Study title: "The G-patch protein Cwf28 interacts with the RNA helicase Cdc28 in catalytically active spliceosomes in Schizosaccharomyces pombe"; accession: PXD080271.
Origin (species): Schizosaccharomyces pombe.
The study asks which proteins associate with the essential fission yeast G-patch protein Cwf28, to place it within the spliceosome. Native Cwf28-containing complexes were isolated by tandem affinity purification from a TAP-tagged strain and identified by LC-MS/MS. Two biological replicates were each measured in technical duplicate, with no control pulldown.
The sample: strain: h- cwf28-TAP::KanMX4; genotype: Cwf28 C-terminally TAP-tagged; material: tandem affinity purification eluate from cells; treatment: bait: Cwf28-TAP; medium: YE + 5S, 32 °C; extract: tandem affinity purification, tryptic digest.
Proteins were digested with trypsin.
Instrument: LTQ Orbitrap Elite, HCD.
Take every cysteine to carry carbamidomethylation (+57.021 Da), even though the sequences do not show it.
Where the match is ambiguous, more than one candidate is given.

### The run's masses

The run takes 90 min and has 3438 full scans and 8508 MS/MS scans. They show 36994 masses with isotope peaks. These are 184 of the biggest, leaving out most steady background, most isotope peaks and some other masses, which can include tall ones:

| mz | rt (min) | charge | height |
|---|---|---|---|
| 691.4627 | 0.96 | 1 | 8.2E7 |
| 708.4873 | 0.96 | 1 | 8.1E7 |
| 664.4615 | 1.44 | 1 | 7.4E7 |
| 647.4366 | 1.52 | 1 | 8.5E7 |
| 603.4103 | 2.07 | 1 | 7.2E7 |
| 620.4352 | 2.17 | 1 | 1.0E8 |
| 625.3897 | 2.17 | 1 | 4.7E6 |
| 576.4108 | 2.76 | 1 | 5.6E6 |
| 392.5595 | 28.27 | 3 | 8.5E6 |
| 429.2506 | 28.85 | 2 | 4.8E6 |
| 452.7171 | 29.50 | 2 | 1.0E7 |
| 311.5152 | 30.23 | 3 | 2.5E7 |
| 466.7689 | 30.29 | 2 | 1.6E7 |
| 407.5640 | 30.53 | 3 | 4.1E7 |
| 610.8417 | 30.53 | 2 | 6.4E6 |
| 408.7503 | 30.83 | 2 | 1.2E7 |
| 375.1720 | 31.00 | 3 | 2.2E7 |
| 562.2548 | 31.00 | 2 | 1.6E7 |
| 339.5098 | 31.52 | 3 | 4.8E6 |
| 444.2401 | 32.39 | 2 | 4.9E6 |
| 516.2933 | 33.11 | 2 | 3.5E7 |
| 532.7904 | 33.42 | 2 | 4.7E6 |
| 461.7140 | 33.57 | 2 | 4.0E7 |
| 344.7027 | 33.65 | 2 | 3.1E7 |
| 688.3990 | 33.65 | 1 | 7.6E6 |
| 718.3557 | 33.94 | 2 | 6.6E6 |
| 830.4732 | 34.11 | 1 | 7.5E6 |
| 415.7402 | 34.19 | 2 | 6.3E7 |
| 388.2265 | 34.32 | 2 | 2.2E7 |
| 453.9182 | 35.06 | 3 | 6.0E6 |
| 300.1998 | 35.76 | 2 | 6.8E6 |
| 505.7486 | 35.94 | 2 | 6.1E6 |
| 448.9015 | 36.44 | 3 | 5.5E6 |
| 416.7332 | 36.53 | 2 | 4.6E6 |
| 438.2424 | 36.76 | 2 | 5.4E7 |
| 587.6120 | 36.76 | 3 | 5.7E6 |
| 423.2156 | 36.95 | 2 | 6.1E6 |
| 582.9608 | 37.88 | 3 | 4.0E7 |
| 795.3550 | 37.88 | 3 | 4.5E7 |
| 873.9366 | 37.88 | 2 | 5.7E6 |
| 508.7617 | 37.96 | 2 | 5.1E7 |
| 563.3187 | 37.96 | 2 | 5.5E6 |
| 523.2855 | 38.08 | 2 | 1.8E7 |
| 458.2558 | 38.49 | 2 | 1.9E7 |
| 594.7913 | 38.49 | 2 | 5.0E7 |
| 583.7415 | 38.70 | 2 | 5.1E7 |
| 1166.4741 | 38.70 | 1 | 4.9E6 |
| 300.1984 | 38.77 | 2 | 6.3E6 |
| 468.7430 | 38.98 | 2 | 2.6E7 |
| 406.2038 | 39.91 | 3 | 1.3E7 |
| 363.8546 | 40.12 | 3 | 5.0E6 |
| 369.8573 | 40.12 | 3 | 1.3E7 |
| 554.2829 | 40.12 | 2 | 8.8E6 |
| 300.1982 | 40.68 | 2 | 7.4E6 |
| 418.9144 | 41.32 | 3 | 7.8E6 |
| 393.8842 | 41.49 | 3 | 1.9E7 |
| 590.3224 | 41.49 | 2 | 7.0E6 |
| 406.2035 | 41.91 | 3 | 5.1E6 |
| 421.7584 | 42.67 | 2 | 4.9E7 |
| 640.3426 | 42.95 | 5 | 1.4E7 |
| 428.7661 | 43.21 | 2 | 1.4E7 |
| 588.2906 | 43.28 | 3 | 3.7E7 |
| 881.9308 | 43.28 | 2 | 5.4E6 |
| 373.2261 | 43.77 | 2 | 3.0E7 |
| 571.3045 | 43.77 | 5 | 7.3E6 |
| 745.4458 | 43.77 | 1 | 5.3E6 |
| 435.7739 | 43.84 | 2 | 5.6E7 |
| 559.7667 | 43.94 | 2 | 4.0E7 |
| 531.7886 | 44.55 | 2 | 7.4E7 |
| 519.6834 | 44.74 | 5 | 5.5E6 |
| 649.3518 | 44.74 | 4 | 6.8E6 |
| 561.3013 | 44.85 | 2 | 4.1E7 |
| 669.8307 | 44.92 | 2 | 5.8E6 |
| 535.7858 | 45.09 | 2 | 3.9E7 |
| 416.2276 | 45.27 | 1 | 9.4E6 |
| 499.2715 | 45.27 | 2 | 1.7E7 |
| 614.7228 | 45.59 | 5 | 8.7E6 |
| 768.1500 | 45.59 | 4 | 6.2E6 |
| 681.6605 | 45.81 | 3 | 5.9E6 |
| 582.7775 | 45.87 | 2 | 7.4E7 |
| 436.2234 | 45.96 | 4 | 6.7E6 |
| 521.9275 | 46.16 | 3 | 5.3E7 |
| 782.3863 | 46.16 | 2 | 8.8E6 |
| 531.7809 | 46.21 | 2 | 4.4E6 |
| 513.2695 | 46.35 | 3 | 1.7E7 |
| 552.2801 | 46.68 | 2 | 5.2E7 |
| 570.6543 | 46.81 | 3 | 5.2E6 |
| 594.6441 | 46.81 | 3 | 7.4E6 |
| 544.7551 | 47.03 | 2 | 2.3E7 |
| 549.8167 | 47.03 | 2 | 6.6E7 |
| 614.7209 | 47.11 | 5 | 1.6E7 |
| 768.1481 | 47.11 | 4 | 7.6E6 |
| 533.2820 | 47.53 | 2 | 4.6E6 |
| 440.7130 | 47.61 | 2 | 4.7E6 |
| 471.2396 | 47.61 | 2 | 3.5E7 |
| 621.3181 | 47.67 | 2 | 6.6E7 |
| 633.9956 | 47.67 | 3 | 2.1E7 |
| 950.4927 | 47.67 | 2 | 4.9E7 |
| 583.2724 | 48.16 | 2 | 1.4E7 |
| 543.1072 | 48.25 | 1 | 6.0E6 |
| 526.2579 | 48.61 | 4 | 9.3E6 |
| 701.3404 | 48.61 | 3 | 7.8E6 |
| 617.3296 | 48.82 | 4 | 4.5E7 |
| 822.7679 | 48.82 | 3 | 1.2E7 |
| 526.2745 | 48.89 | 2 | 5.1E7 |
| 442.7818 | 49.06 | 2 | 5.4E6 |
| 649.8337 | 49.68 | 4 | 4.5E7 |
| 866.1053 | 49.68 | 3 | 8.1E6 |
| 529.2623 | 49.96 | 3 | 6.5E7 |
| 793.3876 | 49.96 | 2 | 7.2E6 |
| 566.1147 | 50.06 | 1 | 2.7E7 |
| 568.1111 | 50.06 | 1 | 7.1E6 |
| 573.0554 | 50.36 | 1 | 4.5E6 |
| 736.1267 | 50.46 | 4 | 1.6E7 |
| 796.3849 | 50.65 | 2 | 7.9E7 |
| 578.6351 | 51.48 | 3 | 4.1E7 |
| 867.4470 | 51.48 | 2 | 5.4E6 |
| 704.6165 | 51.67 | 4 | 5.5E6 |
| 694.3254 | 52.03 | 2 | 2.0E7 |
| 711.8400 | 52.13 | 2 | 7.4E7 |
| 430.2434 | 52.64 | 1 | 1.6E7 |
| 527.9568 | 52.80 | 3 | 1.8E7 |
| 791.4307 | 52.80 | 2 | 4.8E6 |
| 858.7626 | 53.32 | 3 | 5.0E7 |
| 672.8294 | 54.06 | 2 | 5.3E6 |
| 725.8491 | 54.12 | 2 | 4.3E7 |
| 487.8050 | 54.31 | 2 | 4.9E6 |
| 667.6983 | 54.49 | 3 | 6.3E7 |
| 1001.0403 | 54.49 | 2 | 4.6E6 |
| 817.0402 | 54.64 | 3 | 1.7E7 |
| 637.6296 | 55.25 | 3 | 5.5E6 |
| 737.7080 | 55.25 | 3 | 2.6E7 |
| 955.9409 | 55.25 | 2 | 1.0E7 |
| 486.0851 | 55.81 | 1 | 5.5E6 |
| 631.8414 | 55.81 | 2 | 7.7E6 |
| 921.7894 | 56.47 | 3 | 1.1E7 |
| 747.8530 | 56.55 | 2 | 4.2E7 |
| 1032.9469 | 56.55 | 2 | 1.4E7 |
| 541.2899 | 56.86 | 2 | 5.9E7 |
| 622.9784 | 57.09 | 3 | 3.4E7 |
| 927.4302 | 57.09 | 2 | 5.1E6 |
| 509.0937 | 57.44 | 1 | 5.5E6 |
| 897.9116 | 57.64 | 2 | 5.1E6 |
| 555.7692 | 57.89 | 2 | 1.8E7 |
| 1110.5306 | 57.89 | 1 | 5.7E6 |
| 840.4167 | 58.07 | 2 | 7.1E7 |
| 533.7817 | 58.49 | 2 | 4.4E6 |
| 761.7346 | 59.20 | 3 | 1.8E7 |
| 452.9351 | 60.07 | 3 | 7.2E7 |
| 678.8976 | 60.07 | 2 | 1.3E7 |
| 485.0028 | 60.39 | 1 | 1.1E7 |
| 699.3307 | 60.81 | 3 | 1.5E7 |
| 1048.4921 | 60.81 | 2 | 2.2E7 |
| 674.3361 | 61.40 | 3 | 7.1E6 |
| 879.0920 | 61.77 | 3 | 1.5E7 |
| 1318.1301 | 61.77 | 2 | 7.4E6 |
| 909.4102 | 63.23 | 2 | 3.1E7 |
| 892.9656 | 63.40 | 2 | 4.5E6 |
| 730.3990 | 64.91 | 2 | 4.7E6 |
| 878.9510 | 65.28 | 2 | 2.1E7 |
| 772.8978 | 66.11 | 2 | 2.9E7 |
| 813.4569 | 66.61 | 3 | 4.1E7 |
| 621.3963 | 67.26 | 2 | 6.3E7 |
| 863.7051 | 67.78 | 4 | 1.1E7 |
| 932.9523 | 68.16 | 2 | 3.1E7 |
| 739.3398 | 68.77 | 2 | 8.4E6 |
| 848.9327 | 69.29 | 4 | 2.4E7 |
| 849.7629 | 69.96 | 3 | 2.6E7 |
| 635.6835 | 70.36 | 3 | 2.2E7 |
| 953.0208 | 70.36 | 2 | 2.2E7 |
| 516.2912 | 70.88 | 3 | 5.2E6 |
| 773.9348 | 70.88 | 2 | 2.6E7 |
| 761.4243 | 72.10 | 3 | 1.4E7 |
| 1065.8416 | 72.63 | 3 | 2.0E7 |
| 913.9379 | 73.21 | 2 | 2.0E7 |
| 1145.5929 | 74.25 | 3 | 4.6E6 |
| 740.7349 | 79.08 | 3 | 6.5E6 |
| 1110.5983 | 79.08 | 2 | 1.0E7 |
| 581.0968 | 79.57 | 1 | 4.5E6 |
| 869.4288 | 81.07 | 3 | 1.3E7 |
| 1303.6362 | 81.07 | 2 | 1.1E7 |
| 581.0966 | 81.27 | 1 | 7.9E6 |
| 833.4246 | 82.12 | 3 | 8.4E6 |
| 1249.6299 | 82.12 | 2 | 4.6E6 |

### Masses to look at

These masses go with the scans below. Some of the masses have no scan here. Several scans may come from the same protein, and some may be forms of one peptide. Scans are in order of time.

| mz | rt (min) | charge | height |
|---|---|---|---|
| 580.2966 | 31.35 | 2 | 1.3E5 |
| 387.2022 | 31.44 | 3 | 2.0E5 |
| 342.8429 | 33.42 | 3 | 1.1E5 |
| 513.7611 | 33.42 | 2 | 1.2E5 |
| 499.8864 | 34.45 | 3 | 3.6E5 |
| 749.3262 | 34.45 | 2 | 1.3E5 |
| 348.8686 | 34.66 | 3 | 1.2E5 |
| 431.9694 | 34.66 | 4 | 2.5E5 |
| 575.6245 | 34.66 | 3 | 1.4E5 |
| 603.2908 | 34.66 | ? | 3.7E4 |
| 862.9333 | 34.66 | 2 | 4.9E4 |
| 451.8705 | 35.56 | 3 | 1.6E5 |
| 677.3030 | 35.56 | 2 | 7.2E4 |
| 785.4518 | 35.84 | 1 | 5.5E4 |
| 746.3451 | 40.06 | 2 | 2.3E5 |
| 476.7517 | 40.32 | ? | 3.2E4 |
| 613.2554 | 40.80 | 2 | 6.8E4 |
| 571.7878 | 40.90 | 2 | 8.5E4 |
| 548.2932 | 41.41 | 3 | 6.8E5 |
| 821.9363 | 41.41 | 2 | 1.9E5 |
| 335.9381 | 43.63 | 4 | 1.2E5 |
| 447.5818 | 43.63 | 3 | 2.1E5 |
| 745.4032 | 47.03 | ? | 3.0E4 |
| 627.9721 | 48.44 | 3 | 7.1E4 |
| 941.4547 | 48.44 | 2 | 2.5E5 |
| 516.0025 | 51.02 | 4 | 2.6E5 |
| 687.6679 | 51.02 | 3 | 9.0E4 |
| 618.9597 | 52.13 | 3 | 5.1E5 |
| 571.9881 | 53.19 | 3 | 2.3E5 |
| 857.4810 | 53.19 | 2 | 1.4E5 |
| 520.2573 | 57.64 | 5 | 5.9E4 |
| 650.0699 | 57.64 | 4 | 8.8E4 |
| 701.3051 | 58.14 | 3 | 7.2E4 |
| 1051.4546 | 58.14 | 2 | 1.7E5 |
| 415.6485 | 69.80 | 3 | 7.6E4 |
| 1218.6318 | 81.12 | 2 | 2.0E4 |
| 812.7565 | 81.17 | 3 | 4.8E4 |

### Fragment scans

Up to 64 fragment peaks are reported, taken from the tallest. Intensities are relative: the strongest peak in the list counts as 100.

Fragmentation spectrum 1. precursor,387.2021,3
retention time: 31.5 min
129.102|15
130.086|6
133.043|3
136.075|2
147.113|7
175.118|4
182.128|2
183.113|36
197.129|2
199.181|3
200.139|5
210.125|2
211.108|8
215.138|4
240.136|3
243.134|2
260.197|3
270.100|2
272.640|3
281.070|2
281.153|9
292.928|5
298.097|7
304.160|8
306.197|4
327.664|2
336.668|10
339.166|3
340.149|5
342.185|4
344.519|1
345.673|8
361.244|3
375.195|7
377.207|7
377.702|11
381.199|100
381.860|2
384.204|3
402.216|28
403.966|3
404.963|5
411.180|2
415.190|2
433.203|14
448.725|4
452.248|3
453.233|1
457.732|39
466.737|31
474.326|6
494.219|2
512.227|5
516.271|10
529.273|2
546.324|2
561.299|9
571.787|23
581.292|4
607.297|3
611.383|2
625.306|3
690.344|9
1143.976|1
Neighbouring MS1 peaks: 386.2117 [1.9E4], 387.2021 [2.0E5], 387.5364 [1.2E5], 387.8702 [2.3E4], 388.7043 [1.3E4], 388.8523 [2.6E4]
Fragment ions:
  175.12 y1
  304.16 y2
  433.20 y3
  561.30 y4
  281.15 y4 2+
  690.34 y5
  345.67 y5 2+
  402.22 y6 2+
  466.74 y7 2+
  516.27 y8 2+
  344.52 y8 3+
  415.19 y3-H2O
  272.64 y4-NH3 2+
  336.67 y5-H2O 2+
  457.73 y7-H2O 2+
  210.13 b2-H2O
  211.11 b2-NH3
  339.17 b3-H2O
  340.15 b3-NH3
  452.25 b4-H2O
  453.23 b4-NH3
  581.29 b5-H2O
  200.14 a2
  381.20 prec-H2O 3+
  215.14 internal EL-CO
  243.13 internal EL
Top hit: QVELEKEER (99%)
Source protein: U2 snRNP component prp10 (prp10, Q10178)

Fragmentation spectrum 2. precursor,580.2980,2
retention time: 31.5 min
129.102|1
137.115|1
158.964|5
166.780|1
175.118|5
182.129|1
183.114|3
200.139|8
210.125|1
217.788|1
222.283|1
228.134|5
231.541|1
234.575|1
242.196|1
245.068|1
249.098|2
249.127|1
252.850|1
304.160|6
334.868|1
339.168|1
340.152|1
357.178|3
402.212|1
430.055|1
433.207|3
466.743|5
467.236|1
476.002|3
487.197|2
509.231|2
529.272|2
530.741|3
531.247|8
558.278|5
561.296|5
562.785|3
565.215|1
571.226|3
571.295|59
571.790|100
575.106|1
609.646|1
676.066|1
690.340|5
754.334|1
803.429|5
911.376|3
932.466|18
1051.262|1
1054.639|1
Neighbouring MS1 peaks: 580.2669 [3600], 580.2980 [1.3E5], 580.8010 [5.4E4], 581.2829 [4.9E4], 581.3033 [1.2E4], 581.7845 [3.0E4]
The same neutral mass as scan 1, at another charge and at about the same time. Shared peaks include scan 1's y1, y2, y3, y4, y5, y6 2+ and y7 2+.
Fragment ions:
  175.12 y1
  304.16 y2
  433.21 y3
  561.30 y4
  690.34 y5
  803.43 y6
  402.21 y6 2+
  932.47 y7
  466.74 y7 2+
  228.13 b2
  357.18 b3
  210.13 b2-H2O
  339.17 b3-H2O
  340.15 b3-NH3
  200.14 a2
  571.30 prec-H2O 2+
  571.79 prec-NH3 2+
Top hit: QVELEKEER (90%)
Source protein: U2 snRNP component prp10 (prp10, Q10178)

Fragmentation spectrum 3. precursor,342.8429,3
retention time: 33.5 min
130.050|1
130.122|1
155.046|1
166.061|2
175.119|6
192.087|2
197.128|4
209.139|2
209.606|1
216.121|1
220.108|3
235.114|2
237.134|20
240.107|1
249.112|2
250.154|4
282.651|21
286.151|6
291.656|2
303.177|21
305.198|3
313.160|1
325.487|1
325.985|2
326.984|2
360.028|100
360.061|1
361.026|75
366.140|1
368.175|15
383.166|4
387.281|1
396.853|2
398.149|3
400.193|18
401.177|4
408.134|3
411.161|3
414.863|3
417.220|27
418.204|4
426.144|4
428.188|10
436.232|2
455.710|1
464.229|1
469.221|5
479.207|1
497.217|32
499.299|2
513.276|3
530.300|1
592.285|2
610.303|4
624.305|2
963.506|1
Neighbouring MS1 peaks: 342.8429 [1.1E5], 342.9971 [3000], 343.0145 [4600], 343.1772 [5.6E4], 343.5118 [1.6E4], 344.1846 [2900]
Fragment ions:
  175.12 y1
  303.18 y2
  417.22 y3
  530.30 y4
  464.23 y7 2+
  237.13 b2
  368.18 b3
  497.22 b4
  249.11 b4 2+
  610.30 b5
  286.15 y2-NH3
  400.19 y3-NH3
  513.28 y4-NH3
  455.71 y7-NH3 2+
  479.21 b4-H2O
  240.11 b4-H2O 2+
  592.29 b5-H2O
  209.14 a2
  469.22 a4
  398.15 internal HME
Top hit: VHMELNQR (99%)
Source protein: U2 snRNP component prp10 (prp10, Q10178)

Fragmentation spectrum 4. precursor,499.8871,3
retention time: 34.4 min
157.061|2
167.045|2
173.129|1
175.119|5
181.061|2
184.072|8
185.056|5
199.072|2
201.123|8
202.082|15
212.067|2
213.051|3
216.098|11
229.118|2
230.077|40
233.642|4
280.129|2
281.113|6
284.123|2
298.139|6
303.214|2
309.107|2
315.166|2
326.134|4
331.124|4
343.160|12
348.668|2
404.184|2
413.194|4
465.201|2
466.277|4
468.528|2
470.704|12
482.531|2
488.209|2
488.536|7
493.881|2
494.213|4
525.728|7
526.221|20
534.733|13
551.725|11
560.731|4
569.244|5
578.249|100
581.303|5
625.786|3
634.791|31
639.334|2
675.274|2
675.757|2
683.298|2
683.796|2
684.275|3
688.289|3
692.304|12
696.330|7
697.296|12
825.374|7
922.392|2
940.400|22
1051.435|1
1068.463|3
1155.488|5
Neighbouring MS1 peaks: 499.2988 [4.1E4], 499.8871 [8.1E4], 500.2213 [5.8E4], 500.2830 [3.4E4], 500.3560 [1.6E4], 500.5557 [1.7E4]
Fragment ions:
  175.12 y1
  303.21 y2
  466.28 y3
  233.64 y3 2+
  581.30 y4
  696.33 y5
  348.67 y5 2+
  825.37 y6
  413.19 y6 2+
  940.40 y7
  470.70 y7 2+
  1068.46 y8
  534.73 y8 2+
  1155.49 y9
  578.25 y9 2+
  634.79 y10 2+
  692.30 y11 2+
  230.08 b2
  343.16 b3
  404.18 y6-H2O 2+
  922.39 y7-H2O
  1051.44 y8-NH3
  525.73 y8-H2O 2+
  526.22 y8-NH3 2+
  569.24 y9-H2O 2+
  625.79 y10-H2O 2+
  683.30 y11-H2O 2+
  683.80 y11-NH3 2+
  212.07 b2-H2O
  213.05 b2-NH3
  326.13 b3-NH3
  202.08 a2
  315.17 a3
  493.88 prec-H2O 3+
  494.21 prec-NH3 3+
  173.13 internal IS-CO
  201.12 internal IS
  216.10 internal SQ
  229.12 internal DI
  331.12 internal SQD
Top hit: NDISQDEDDYKR (99%)
Source protein: U2 snRNP component prp10 (prp10, Q10178)

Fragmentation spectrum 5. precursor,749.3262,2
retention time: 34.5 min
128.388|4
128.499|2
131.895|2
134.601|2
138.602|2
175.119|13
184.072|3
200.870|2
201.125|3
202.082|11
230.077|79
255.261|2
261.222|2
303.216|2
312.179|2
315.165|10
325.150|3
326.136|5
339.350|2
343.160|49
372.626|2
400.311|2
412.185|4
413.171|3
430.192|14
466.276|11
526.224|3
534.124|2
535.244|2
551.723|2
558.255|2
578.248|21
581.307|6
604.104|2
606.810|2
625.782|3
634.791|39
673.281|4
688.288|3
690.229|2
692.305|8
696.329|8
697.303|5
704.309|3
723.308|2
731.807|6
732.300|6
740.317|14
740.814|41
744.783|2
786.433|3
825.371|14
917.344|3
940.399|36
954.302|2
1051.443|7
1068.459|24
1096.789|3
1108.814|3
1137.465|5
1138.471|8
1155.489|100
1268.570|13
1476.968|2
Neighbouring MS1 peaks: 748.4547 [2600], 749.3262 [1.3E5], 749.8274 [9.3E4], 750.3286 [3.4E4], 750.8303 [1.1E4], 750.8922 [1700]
The same neutral mass as scan 4, in a different charge state and at about the same time. Shared peaks include that scan's y5, y6, y7, y8, y9, y9 2+, y10 2+ and y11 2+.
Fragment ions:
  175.12 y1
  303.22 y2
  466.28 y3
  581.31 y4
  696.33 y5
  825.37 y6
  940.40 y7
  1068.46 y8
  1155.49 y9
  578.25 y9 2+
  1268.57 y10
  634.79 y10 2+
  692.31 y11 2+
  230.08 b2
  343.16 b3
  430.19 b4
  558.26 b5
  673.28 b6
  917.34 b8
  526.22 y8-NH3 2+
  1138.47 y9-NH3
  625.78 y10-H2O 2+
  325.15 b3-H2O
  326.14 b3-NH3
  412.19 b4-H2O
  202.08 a2
  315.17 a3
  740.32 prec-H2O 2+
  740.81 prec-NH3 2+
  201.13 internal IS
Top hit: NDISQDEDDYKR (99%)
Source protein: U2 snRNP component prp10 (prp10, Q10178)

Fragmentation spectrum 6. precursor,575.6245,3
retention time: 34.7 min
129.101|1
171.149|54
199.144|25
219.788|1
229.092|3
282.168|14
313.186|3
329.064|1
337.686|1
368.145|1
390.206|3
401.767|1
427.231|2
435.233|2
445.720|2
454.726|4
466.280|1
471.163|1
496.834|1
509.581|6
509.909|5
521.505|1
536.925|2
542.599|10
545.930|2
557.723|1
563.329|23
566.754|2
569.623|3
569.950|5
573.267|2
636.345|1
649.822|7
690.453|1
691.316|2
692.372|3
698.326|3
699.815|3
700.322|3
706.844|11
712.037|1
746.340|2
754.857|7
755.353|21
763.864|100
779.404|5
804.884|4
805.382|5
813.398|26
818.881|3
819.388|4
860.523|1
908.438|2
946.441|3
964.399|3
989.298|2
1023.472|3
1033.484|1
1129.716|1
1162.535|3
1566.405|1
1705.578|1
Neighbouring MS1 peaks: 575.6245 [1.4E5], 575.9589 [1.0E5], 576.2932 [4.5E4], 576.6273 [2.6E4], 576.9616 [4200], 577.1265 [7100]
Fragment ions:
  466.28 y3
  563.33 y4
  282.17 y4 2+
  692.37 y5
  779.40 y6
  390.21 y6 2+
  908.44 y7
  454.73 y7 2+
  1023.47 y8
  649.82 y10 2+
  706.84 y11 2+
  763.86 y12 2+
  509.58 y12 3+
  813.40 y13 2+
  542.60 y13 3+
  199.14 b2
  313.19 b3
  427.23 b4
  1033.48 b9
  1162.54 b10
  129.10 y1-H2O
  337.69 y5-H2O 2+
  445.72 y7-H2O 2+
  698.33 y11-NH3 2+
  754.86 y12-H2O 2+
  755.35 y12-NH3 2+
  804.88 y13-NH3 2+
  171.15 a2
  569.62 prec-H2O 3+
  569.95 prec-NH3 3+
  229.09 internal NN
  805.38 y13-NH3 2+ 13C
Top hit: VVNNFKDESEPYRK (99%)
Source protein: U2 snRNP component prp10 (prp10, Q10178)

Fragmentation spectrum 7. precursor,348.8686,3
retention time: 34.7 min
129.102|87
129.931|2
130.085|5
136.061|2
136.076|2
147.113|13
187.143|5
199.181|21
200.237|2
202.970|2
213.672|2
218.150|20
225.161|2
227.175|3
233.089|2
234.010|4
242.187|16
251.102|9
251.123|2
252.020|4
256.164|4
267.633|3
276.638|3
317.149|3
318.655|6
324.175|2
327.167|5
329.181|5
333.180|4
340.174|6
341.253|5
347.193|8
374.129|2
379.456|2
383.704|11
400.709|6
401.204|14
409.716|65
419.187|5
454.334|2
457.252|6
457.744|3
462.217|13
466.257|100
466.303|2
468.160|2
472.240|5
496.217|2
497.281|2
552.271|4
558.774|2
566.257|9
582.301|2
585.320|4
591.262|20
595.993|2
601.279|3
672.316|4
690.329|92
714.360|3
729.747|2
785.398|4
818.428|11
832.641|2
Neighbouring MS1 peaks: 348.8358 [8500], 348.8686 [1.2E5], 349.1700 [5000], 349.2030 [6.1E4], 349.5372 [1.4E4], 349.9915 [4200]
Fragment ions:
  147.11 y1
  218.15 y2
  347.19 y3
  462.22 y4
  591.26 y5
  690.33 y6
  818.43 y7
  409.72 y7 2+
  466.26 y8 2+
  227.18 b2
  454.33 b4
  129.10 y1-H2O
  130.09 y1-NH3
  329.18 y3-H2O
  672.32 y6-H2O
  400.71 y7-H2O 2+
  401.20 y7-NH3 2+
  457.25 y8-H2O 2+
  457.74 y8-NH3 2+
  199.18 a2
  242.19 internal LK
  341.25 internal LKV
  472.24 internal KVED
Top hit: LLKVEDEAK (99%)
Source protein: U2 snRNP component prp10 (prp10, Q10178)

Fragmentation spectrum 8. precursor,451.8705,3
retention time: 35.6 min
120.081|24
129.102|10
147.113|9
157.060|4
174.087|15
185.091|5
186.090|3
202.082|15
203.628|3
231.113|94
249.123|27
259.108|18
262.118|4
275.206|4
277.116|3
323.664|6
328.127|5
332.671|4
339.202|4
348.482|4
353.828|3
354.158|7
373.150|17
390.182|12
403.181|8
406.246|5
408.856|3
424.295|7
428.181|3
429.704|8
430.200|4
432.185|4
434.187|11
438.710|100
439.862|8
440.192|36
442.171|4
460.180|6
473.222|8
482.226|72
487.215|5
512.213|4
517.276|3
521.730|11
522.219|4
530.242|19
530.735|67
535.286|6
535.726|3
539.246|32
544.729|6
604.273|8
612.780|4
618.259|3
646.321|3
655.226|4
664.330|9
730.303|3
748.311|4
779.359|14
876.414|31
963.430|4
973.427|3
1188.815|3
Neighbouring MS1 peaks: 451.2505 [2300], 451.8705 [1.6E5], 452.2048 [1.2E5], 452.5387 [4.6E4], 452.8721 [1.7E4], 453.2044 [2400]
Fragment ions:
  147.11 y1
  275.21 y2
  406.25 y3
  203.63 y3 2+
  535.29 y4
  664.33 y5
  332.67 y5 2+
  779.36 y6
  390.18 y6 2+
  876.41 y7
  438.71 y7 2+
  963.43 y8
  482.23 y8 2+
  539.25 y9 2+
  612.78 y10 2+
  408.86 y10 3+
  277.12 b2
  129.10 y1-H2O
  517.28 y4-H2O
  646.32 y5-H2O
  323.66 y5-H2O 2+
  429.70 y7-H2O 2+
  430.20 y7-NH3 2+
  473.22 y8-H2O 2+
  530.24 y9-H2O 2+
  530.74 y9-NH3 2+
  604.27 y10-NH3 2+
  259.11 b2-H2O
  373.15 b3-H2O
  460.18 b4-H2O
  249.12 a2
  174.09 internal NS-CO
  185.09 internal SP
  202.08 internal NS
  262.12 internal FN
  730.30 internal PDEEMK
  120.08 imm. F
Top hit: EFNSPDEEMKK (99%)
Source protein: U2 snRNP component prp10 (prp10, Q10178)

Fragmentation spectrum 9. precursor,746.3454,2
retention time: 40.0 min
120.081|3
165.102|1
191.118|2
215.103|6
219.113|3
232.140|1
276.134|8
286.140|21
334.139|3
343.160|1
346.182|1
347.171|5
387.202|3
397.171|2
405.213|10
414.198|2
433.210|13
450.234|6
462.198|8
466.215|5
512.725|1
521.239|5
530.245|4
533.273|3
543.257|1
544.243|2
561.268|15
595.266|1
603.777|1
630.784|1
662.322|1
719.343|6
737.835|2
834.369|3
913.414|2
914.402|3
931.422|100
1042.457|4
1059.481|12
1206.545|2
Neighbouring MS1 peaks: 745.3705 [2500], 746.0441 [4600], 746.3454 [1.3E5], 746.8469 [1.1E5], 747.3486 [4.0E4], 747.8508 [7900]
Fragment ions:
  232.14 y2
  346.18 y3
  662.32 y6
  719.34 y7
  834.37 y8
  466.22 y9 2+
  530.25 y10 2+
  1206.55 y11
  603.78 y11 2+
  215.10 b2
  286.14 b3
  433.21 b4
  561.27 b5
  931.42 b9
  1059.48 b10
  521.24 y10-H2O 2+
  595.27 y11-NH3 2+
  630.78 y12-NH3 2+
  543.26 b5-H2O
  544.24 b5-NH3
  1042.46 b10-NH3
  405.21 a4
  533.27 a5
  737.84 prec-NH3 2+
  191.12 internal AF-CO
  219.11 internal AF
  276.13 internal FQ
  334.14 internal DAF
  347.17 internal AFQ
  462.20 internal DAFQ
  120.08 imm. F
Top hit: VDAFQPDGTQSNGR (99%)
Source protein: U2 snRNP component prp10 (prp10, Q10178)

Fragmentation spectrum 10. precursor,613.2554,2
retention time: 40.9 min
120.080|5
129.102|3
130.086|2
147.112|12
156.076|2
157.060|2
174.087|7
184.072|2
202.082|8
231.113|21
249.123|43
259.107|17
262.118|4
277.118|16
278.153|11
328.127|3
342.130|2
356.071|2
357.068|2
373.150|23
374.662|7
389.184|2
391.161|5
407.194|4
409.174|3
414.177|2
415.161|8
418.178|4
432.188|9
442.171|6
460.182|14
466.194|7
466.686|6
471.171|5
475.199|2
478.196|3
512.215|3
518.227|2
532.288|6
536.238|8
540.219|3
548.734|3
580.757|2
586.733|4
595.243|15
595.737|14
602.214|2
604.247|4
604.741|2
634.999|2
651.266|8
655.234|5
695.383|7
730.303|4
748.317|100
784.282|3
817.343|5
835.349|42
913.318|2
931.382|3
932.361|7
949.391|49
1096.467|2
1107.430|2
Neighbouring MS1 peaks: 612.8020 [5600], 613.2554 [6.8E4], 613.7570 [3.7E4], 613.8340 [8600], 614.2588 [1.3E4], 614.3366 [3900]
Relative to scan 8, this peptide measures about 128.09 Da lighter. The peaks in common include scan 8's b2 and y1. Moved by the same mass: that scan's y3 to 278.15 (y2 here), y4 to 407.19 (y3 here), y5 to 536.24 (y4 here), y6 to 651.27 (y5 here), y7 to 748.32 (y6 here).
Fragment ions:
  147.11 y1
  278.15 y2
  407.19 y3
  536.24 y4
  651.27 y5
  748.32 y6
  374.66 y6 2+
  835.35 y7
  418.18 y7 2+
  949.39 y8
  475.20 y8 2+
  1096.47 y9
  548.73 y9 2+
  277.12 b2
  391.16 b3
  478.20 b4
  129.10 y1-H2O
  130.09 y1-NH3
  389.18 y3-H2O
  518.23 y4-H2O
  730.30 y6-H2O
  817.34 y7-H2O
  409.17 y7-H2O 2+
  931.38 y8-H2O
  932.36 y8-NH3
  466.19 y8-H2O 2+
  466.69 y8-NH3 2+
  540.22 y9-NH3 2+
  259.11 b2-H2O
  373.15 b3-H2O
  460.18 b4-H2O
  249.12 a2
  604.25 prec-H2O 2+
  604.74 prec-NH3 2+
  174.09 internal NS-CO
  184.07 internal NS-H2O
  202.08 internal NS
  262.12 internal FN
  342.13 internal PDE
  471.17 internal PDEE
  602.21 internal PDEEM
  120.08 imm. F
Top hit: EFNSPDEEMK (99%)
Source protein: U2 snRNP component prp10 (prp10, Q10178)

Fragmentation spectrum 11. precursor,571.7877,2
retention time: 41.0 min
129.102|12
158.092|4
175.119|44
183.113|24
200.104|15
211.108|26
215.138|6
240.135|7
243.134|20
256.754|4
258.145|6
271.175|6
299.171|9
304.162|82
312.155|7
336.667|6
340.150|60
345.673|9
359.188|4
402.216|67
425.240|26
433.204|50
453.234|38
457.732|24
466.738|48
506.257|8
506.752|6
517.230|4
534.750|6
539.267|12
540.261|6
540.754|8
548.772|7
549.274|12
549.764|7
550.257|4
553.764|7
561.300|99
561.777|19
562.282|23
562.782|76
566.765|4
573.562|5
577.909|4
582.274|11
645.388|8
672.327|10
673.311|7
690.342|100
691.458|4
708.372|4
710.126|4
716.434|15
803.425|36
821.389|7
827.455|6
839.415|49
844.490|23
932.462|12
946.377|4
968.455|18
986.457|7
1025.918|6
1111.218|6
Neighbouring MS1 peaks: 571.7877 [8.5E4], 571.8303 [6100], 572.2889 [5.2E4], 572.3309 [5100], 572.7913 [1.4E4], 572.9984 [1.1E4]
Compared with scan 2, the neutral mass is about 17.02 Da lighter. The peaks in common include scan 2's y2, y3, y4, y5, y6, y6 2+, y7 and y7 2+. Shifted by that mass: that scan's b2 to 211.11, b3 to 340.15.
Fragment ions:
  175.12 y1
  304.16 y2
  433.20 y3
  561.30 y4
  690.34 y5
  345.67 y5 2+
  803.43 y6
  402.22 y6 2+
  932.46 y7
  466.74 y7 2+
  211.11 b2
  340.15 b3
  453.23 b4
  582.27 b5
  839.42 b7
  968.46 b8
  158.09 y1-NH3
  672.33 y5-H2O
  673.31 y5-NH3
  336.67 y5-H2O 2+
  457.73 y7-H2O 2+
  183.11 a2
  312.16 a3
  425.24 a4
  562.78 prec-H2O 2+
  215.14 internal EL-CO
  240.14 internal EK-H2O
  243.13 internal EL
  258.15 internal EK
Top hit: [Gln->pyro-Glu]-QVELEKEER (99%)
Source protein: U2 snRNP component prp10 (prp10, Q10178)

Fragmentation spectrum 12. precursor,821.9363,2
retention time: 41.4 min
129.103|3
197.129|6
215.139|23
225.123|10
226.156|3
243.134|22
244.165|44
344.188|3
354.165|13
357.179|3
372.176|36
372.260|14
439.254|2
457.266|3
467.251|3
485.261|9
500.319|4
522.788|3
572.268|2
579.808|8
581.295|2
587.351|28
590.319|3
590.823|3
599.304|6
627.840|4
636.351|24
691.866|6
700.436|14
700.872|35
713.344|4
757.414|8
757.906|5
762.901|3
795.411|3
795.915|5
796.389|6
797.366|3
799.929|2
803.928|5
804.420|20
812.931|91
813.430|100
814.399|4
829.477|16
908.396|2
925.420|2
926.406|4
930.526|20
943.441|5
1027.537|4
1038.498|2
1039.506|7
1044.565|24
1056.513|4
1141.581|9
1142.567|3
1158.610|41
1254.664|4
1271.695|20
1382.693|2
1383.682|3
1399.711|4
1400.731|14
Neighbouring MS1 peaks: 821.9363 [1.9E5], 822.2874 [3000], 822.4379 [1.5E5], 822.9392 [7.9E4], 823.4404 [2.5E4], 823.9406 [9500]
Fragment ions:
  244.17 y2
  372.26 y3
  500.32 y4
  587.35 y5
  700.44 y6
  829.48 y7
  930.53 y8
  1044.57 y9
  522.79 y9 2+
  1158.61 y10
  579.81 y10 2+
  1271.70 y11
  636.35 y11 2+
  1400.73 y12
  700.87 y12 2+
  757.41 y13 2+
  243.13 b2
  372.18 b3
  485.26 b4
  599.30 b5
  713.34 b6
  814.40 b7
  943.44 b8
  1056.51 b9
  1399.71 b12
  129.10 y1-H2O
  226.16 y2-H2O
  1027.54 y9-NH3
  1141.58 y10-NH3
  1254.66 y11-NH3
  627.84 y11-NH3 2+
  691.87 y12-H2O 2+
  225.12 b2-H2O
  354.17 b3-H2O
  467.25 b4-H2O
  581.30 b5-H2O
  796.39 b7-H2O
  797.37 b7-NH3
  925.42 b8-H2O
  926.41 b8-NH3
  215.14 a2
  457.27 a4
  812.93 prec-H2O 2+
  813.43 prec-NH3 2+
  357.18 internal ELN
Top hit: ELELNNTEISQKPK (99%)
Source protein: U2 snRNP component prp10 (prp10, Q10178)

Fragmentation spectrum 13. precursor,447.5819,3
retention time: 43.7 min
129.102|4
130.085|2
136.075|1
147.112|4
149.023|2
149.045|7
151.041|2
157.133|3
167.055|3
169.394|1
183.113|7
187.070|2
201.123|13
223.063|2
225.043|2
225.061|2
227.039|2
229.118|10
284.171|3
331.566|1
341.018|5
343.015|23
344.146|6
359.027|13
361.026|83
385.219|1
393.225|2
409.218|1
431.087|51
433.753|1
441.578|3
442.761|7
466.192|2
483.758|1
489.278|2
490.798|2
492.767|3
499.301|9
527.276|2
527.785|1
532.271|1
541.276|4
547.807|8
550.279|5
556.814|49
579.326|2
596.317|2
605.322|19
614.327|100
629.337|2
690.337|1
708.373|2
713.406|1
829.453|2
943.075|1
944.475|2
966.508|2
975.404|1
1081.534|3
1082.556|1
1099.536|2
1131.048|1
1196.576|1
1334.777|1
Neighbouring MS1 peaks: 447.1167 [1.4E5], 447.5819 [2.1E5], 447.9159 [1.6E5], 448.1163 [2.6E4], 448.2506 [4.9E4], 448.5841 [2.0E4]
Fragment ions:
  147.11 y1
  284.17 y2
  385.22 y3
  629.34 y5
  393.23 y6 2+
  442.76 y7 2+
  499.30 y8 2+
  556.81 y9 2+
  614.33 y10 2+
  229.12 b2
  344.15 b3
  129.10 y1-H2O
  130.09 y1-NH3
  433.75 y7-H2O 2+
  547.81 y9-H2O 2+
  605.32 y10-H2O 2+
  201.12 a2
  441.58 prec-H2O 3+
Top hit: LDDLVRPFTHK (99%)
Source protein: U2 snRNP component prp10 (prp10, Q10178)

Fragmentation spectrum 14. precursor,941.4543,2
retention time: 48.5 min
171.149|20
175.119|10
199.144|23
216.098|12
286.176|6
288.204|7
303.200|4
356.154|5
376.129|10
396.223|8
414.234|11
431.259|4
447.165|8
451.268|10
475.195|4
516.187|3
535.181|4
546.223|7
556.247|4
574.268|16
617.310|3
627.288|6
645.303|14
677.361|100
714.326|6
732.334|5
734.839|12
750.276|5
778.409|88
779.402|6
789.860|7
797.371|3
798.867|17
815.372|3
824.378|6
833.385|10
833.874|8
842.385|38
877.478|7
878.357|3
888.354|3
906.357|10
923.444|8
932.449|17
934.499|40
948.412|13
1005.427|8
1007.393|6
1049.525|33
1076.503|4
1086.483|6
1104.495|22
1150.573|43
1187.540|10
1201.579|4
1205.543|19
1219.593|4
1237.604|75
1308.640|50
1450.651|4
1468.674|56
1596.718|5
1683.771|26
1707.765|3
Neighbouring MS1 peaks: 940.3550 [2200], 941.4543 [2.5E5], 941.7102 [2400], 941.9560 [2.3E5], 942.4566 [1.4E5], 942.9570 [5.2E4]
Fragment ions:
  175.12 y1
  288.20 y2
  451.27 y3
  677.36 y5
  778.41 y6
  877.48 y7
  934.50 y8
  1049.53 y9
  1150.57 y10
  1237.60 y11
  1308.64 y12
  1468.67 y13
  734.84 y13 2+
  1596.72 y14
  798.87 y14 2+
  1683.77 y15
  842.39 y15 2+
  199.14 b2
  286.18 b3
  414.23 b4
  574.27 b5
  645.30 b6
  732.33 b7
  833.39 b8
  948.41 b9
  1005.43 b10
  1104.50 b11
  1205.54 b12
  1219.59 y11-H2O
  1450.65 y13-H2O
  789.86 y14-H2O 2+
  833.87 y15-NH3 2+
  396.22 b4-H2O
  627.29 b6-H2O
  714.33 b7-H2O
  815.37 b8-H2O
  1086.48 b11-H2O
  1187.54 b12-H2O
  171.15 a2
  617.31 a6
  1076.50 a11
  932.45 prec-H2O 2+
  216.10 internal SQ
  376.13 internal SQC
  447.17 internal SQCA
  475.20 internal VSQC
Top hit: VVSQCASTDGVTPEYLR (99%)
Source protein: U2 snRNP component prp10 (prp10, Q10178)

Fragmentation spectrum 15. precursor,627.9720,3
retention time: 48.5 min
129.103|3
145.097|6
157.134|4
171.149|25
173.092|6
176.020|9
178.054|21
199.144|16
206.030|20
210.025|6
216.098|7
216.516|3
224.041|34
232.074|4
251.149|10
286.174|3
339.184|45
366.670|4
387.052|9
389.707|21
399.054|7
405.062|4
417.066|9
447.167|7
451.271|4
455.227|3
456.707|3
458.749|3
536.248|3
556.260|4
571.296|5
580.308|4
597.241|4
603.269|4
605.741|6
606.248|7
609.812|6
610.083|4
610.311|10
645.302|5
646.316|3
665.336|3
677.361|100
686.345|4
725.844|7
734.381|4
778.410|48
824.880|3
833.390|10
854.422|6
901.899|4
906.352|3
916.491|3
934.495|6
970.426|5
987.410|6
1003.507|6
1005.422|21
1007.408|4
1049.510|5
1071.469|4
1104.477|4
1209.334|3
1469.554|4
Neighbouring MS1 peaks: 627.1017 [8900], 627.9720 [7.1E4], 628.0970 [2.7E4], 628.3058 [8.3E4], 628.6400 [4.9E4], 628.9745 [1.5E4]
The same neutral mass as scan 14, at another charge and at about the same time. Shared peaks include that scan's b6, b8, b10, y3, y5, y6, y8 and y9.
Fragment ions:
  451.27 y3
  580.31 y4
  677.36 y5
  339.18 y5 2+
  778.41 y6
  389.71 y6 2+
  934.50 y8
  1049.51 y9
  199.14 b2
  286.17 b3
  645.30 b6
  833.39 b8
  1005.42 b10
  916.49 y8-H2O
  458.75 y8-H2O 2+
  610.31 y11-H2O 2+
  646.32 y12-NH3 2+
  725.84 y13-H2O 2+
  556.26 b5-H2O
  987.41 b10-H2O
  171.15 a2
  216.10 internal SQ
  232.07 internal CA
  447.17 internal SQCA
Top hit: VVSQCASTDGVTPEYLR (99%)
Source protein: U2 snRNP component prp10 (prp10, Q10178)

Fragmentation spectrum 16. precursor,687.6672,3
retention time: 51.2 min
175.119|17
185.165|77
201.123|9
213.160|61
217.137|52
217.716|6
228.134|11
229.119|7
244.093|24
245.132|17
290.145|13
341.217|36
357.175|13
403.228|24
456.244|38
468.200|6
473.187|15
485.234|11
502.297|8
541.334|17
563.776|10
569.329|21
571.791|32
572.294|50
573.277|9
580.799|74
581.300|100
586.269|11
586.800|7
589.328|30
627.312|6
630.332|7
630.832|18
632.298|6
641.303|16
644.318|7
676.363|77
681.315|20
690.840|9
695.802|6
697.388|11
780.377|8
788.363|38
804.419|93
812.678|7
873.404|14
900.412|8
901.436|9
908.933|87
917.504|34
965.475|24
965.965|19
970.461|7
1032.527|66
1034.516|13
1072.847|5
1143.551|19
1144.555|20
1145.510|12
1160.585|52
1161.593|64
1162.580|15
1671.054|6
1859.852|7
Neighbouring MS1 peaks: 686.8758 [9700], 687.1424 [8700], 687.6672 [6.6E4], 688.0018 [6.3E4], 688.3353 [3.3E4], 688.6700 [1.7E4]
Fragment ions:
  175.12 y1
  681.32 y5
  780.38 y6
  573.28 y9 2+
  873.40 y14 2+
  908.93 y15 2+
  965.48 y16 2+
  245.13 b2
  1144.56 b10
  641.30 b11 2+
  690.84 b12 2+
  900.41 y7-NH3
  563.78 b10-H2O 2+
  632.30 b11-H2O 2+
  217.14 a2
Top hit: MIATMRPDIDHVDEYVR (99%)
Source protein: U2 snRNP component prp10 (prp10, Q10178)

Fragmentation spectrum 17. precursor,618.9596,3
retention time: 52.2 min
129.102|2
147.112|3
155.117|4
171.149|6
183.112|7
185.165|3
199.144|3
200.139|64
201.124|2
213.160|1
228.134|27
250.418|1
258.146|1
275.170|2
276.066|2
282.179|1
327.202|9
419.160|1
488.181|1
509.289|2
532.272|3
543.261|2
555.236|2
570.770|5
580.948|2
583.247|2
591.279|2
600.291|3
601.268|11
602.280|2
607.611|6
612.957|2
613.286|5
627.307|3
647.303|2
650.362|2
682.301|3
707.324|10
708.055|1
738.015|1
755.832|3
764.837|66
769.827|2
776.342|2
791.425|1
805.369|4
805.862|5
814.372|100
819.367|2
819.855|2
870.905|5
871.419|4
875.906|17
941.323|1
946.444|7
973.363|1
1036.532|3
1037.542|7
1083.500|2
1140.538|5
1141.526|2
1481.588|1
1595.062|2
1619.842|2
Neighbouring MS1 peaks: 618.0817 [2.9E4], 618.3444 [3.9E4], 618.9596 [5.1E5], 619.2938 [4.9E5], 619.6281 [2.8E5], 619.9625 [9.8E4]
Fragment ions:
  147.11 y1
  275.17 y2
  532.27 y4
  647.30 y5
  776.34 y6
  946.44 y8
  1083.50 y9
  1140.54 y10
  570.77 y10 2+
  627.31 y11 2+
  707.32 y12 2+
  764.84 y13 2+
  814.37 y14 2+
  870.91 y15 2+
  580.95 y15 3+
  228.13 b2
  327.20 b3
  129.10 y1-H2O
  258.15 y2-NH3
  871.42 y7-H2O
  755.83 y13-H2O 2+
  805.37 y14-H2O 2+
  805.86 y14-NH3 2+
  200.14 a2
  612.96 prec-H2O 3+
  613.29 prec-NH3 3+
  185.17 internal LV-CO
  213.16 internal LV
  276.07 internal DC
Top hit: NLVDCIGHGLEDEQQK (99%)
Source protein: U2 snRNP component prp10 (prp10, Q10178)

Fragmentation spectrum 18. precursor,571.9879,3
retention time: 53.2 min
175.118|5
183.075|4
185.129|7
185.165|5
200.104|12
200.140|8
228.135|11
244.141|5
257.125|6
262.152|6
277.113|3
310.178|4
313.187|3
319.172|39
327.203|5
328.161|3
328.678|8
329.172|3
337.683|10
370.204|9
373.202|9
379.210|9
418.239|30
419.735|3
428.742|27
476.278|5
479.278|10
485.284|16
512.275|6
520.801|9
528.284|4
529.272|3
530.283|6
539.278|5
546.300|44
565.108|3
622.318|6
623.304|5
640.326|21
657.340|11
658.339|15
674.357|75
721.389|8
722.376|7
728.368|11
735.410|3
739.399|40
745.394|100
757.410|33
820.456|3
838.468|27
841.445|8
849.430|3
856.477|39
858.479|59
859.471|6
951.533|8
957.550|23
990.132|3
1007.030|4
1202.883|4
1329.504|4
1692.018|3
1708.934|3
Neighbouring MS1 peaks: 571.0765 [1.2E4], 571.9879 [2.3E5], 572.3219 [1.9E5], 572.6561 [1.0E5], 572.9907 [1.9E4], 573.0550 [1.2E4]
Fragment ions:
  175.12 y1
  262.15 y2
  319.17 y3
  418.24 y4
  546.30 y5
  674.36 y6
  337.68 y6 2+
  745.39 y7
  373.20 y7 2+
  858.48 y8
  957.55 y9
  479.28 y9 2+
  228.14 b2
  327.20 b3
  658.34 b6
  757.41 b7
  856.48 b8
  244.14 y2-H2O
  528.28 y5-H2O
  529.27 y5-NH3
  328.68 y6-H2O 2+
  329.17 y6-NH3 2+
  728.37 y7-NH3
  841.45 y8-NH3
  735.41 y14-NH3 2+
  310.18 b3-NH3
  539.28 b5-H2O
  640.33 b6-H2O
  739.40 b7-H2O
  838.47 b8-H2O
  200.14 a2
  185.13 internal LA
  200.10 internal AQ
  257.13 internal QQ
  313.19 internal LAQ
  328.16 internal AQQ
Top hit: QVVETTVVLAQQVGSR (99%)
Source protein: U2 snRNP component prp10 (prp10, Q10178)

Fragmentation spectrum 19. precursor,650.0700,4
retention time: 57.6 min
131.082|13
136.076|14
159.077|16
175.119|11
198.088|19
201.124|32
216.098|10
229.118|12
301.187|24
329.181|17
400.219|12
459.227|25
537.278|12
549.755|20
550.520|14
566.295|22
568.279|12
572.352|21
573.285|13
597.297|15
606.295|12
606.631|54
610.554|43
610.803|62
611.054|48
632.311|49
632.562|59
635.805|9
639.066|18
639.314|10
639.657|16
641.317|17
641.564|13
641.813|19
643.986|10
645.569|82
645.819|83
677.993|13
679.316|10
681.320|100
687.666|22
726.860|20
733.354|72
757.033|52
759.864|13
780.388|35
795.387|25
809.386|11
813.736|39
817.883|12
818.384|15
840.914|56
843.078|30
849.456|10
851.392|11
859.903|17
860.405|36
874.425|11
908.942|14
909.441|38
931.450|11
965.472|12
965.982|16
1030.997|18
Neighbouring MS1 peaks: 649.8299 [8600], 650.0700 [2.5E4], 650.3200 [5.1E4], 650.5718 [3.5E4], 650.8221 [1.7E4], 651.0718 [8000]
Compared with scan 16, this peptide measures about 536.27 Da heavier. The peaks in common include that scan's y1, y5, y6, y9 2+, y15 2+ and y16 2+. Moved by the same mass, divided by the ion's charge: scan 16's b11 2+ to 909.44 (b17 2+ here).
Fragment ions:
  175.12 y1
  566.30 y4
  681.32 y5
  780.39 y6
  459.23 y7 2+
  573.29 y9 2+
  908.94 y15 2+
  606.30 y15 3+
  965.47 y16 2+
  643.99 y16 3+
  1031.00 y17 2+
  687.67 y17 3+
  733.35 y18 3+
  757.03 y19 3+
  813.74 y21 3+
  610.55 y21 4+
  632.31 y22 4+
  159.08 b2
  216.10 b3
  329.18 b4
  400.22 b5
  537.28 b6
  726.86 b14 2+
  840.91 b16 2+
  909.44 b17 2+
  606.63 b17 3+
  639.66 b18 3+
  677.99 b19 3+
  198.09 b3-H2O
  131.08 a2
  301.19 a4
  645.57 prec-H2O 4+
  645.82 prec-NH3 4+
  201.12 internal DI-CO
  229.12 internal DI
  136.08 imm. Y
  610.80 y21 4+ 13C
  611.05 y21 4+ 13C2
  632.56 y22 4+ 13C
  965.98 y16 2+ 13C
Top hit: ASGLAHMIATMRPDIDHVDEYVR (99%)
Source protein: U2 snRNP component prp10 (prp10, Q10178)

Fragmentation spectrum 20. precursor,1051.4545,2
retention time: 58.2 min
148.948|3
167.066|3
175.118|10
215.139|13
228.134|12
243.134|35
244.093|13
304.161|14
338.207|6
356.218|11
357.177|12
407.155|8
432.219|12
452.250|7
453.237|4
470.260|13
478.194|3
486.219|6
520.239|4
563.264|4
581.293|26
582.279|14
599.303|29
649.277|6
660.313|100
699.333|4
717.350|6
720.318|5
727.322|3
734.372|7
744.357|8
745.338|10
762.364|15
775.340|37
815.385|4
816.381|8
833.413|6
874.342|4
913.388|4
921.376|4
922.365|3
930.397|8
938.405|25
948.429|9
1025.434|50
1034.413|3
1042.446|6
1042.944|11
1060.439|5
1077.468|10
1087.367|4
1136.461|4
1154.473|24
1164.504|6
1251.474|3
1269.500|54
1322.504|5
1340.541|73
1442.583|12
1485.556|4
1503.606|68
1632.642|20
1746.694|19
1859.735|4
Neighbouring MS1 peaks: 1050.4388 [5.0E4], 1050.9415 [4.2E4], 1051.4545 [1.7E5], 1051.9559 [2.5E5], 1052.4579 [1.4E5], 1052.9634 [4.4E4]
Fragment ions:
  175.12 y1
  304.16 y2
  432.22 y3
  563.26 y4
  660.31 y5
  775.34 y6
  938.41 y7
  1025.43 y8
  1154.47 y9
  1269.50 y10
  1340.54 y11
  1503.61 y12
  1632.64 y13
  1746.69 y14
  930.40 y15 2+
  243.13 b2
  356.22 b3
  470.26 b4
  599.30 b5
  762.36 b6
  948.43 b8
  1077.47 b9
  1164.50 b10
  1442.58 b12
  921.38 y7-NH3
  1136.46 y9-H2O
  338.21 b3-H2O
  452.25 b4-H2O
  453.24 b4-NH3
  581.29 b5-H2O
  582.28 b5-NH3
  744.36 b6-H2O
  745.34 b6-NH3
  815.39 b7-H2O
  816.38 b7-NH3
  1060.44 b9-NH3
  215.14 a2
  734.37 a6
  1042.45 prec-H2O 2+
  1042.94 prec-NH3 2+
  228.13 internal LN
  244.09 internal NE
  357.18 internal LNE
  407.16 internal NEY
  478.19 internal NEYA
  520.24 internal LNEY
Top hit: ELLNEYADESYDPMQER (99%)
Source protein: U2 snRNP component prp10 (prp10, Q10178)

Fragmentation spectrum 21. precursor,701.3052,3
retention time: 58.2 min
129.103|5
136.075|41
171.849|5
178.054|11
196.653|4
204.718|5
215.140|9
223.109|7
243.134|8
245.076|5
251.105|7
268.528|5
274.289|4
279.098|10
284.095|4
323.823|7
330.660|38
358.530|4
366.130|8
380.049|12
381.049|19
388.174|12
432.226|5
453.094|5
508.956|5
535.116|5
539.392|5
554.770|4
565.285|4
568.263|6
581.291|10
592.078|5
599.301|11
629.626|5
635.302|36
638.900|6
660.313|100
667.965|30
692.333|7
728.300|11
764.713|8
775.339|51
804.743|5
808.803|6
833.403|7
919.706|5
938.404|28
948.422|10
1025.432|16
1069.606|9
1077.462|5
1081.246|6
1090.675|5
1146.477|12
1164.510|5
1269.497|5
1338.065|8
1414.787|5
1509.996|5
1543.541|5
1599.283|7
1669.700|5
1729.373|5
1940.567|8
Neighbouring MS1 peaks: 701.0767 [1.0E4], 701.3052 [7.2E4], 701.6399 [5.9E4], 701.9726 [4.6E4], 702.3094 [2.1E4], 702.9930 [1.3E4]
Same neutral mass as scan 20, at another charge and at about the same time. The peaks in common include scan 20's b9, b10, y3, y5, y6, y7, y8 and y10.
Fragment ions:
  432.23 y3
  660.31 y5
  330.66 y5 2+
  775.34 y6
  388.17 y6 2+
  938.40 y7
  1025.43 y8
  1269.50 y10
  243.13 b2
  599.30 b5
  833.40 b7
  948.42 b8
  1077.46 b9
  1164.51 b10
  581.29 b5-H2O
  1146.48 b10-H2O
  215.14 a2
  223.11 internal SY-CO
  245.08 internal DE
  251.11 internal SY
  279.10 internal YD
  366.13 internal SYD
  136.08 imm. Y
Top hit: ELLNEYADESYDPMQER (99%)
Source protein: U2 snRNP component prp10 (prp10, Q10178)

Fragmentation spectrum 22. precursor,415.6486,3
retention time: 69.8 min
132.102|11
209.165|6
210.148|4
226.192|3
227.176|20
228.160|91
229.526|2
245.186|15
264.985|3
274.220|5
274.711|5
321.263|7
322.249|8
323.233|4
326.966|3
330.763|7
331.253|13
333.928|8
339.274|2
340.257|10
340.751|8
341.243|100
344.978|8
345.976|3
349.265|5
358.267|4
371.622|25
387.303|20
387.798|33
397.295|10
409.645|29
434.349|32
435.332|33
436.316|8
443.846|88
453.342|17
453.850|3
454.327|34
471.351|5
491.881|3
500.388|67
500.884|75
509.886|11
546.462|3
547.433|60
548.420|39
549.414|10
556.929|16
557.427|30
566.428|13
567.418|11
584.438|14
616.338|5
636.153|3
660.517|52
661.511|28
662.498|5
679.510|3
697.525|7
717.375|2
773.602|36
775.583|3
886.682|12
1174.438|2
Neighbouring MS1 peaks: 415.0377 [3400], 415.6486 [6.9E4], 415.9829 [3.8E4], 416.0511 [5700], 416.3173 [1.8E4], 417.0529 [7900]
Fragment ions: no ion series assigned
Top hit: not identified

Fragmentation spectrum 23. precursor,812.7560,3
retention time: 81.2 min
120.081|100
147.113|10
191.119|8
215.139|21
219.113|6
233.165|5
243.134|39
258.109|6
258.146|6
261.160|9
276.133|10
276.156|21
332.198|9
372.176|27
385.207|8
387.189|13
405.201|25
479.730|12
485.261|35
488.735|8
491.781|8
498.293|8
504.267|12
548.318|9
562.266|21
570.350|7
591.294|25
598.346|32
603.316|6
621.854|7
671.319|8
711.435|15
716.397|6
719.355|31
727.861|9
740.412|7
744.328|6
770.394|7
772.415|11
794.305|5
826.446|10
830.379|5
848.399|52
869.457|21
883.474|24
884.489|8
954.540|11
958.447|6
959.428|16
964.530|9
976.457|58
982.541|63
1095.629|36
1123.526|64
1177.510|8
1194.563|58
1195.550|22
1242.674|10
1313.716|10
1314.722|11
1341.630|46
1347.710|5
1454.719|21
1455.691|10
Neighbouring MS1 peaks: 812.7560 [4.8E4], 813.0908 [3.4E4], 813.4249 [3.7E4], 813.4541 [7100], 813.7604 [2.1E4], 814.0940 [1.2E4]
Fragment ions:
  147.11 y1
  276.16 y2
  405.20 y3
  504.27 y4
  591.29 y5
  719.36 y6
  848.40 y7
  976.46 y8
  488.74 y8 2+
  1123.53 y9
  562.27 y9 2+
  1194.56 y10
  1341.63 y11
  671.32 y11 2+
  1454.72 y12
  727.86 y12 2+
  243.13 b2
  372.18 b3
  485.26 b4
  598.35 b5
  711.44 b6
  883.47 b8
  982.54 b9
  1095.63 b10
  258.15 y2-H2O
  387.19 y3-H2O
  958.45 y8-H2O
  959.43 y8-NH3
  479.73 y8-H2O 2+
  964.53 b9-H2O
  215.14 a2
  570.35 a5
  191.12 internal FA-CO
  219.11 internal FA
  233.17 internal LF-CO
  258.11 internal QE
  261.16 internal LF
  276.13 internal FQ
  332.20 internal LFA
  385.21 internal LDGV
  120.08 imm. F
Top hit: LEELLLDGVLFAFQEQSVEEK (99%)
Source protein: U2 snRNP component prp10 (prp10, Q10178)

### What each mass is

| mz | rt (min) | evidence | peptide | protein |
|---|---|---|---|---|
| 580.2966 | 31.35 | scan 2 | QVELEKEER | prp10 |
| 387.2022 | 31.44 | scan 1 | QVELEKEER | prp10 |
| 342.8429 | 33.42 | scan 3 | VHMELNQR | prp10 |
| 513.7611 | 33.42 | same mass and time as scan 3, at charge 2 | VHMELNQR | prp10 |
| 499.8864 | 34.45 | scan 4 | NDISQDEDDYKR | prp10 |
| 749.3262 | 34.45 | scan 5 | NDISQDEDDYKR | prp10 |
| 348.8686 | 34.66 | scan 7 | LLKVEDEAK | prp10 |
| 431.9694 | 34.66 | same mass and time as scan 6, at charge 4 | VVNNFKDESEPYRK | prp10 |
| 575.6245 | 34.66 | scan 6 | VVNNFKDESEPYRK | prp10 |
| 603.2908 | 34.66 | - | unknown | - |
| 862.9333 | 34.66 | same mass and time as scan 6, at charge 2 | VVNNFKDESEPYRK | prp10 |
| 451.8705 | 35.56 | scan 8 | EFNSPDEEMKK | prp10 |
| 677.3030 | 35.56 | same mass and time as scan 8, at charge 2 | EFNSPDEEMKK | prp10 |
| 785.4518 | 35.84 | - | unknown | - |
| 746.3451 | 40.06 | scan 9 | VDAFQPDGTQSNGR | prp10 |
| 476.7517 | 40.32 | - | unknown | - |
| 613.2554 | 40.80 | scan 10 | EFNSPDEEMK | prp10 |
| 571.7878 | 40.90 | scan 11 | [Gln->pyro-Glu]-QVELEKEER | prp10 |
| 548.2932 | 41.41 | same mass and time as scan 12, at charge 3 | ELELNNTEISQKPK | prp10 |
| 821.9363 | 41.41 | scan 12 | ELELNNTEISQKPK | prp10 |
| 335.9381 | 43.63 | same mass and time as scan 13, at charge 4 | LDDLVRPFTHK | prp10 |
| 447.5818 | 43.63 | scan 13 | LDDLVRPFTHK | prp10 |
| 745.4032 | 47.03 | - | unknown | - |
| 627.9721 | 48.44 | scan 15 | VVSQCASTDGVTPEYLR | prp10 |
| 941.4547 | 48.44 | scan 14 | VVSQCASTDGVTPEYLR | prp10 |
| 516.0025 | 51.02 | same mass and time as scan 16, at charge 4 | MIATMRPDIDHVDEYVR | prp10 |
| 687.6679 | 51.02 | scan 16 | MIATMRPDIDHVDEYVR | prp10 |
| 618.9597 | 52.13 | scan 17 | NLVDCIGHGLEDEQQK | prp10 |
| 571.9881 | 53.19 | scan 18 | QVVETTVVLAQQVGSR | prp10 |
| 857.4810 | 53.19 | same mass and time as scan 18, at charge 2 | QVVETTVVLAQQVGSR | prp10 |
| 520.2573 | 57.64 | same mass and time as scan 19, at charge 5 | ASGLAHMIATMRPDIDHVDEYVR | prp10 |
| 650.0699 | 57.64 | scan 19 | ASGLAHMIATMRPDIDHVDEYVR | prp10 |
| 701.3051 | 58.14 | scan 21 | ELLNEYADESYDPMQER | prp10 |
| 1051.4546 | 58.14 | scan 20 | ELLNEYADESYDPMQER | prp10 |
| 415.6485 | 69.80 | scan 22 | unknown | - |
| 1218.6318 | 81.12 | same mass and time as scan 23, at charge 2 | LEELLLDGVLFAFQEQSVEEK | prp10 |
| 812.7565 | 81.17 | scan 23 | LEELLLDGVLFAFQEQSVEEK | prp10 |

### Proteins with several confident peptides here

- Scans 1, 2, 3, 4, 5, 6, 7, 8, 9, 10, 11, 12, 13, 14, 15, 16, 17, 18, 19, 20, 21 and 23: 17 peptides of U2 snRNP component prp10 (prp10, Q10178). These scans cover residues 87-98, 117-133, 160-173, 181-189, 191-198, 219-232, 379-387, 464-474, 504-526, 586-601, 677-687, 692-708, 733-748, 754-767 and 789-809 of its 1205 residues.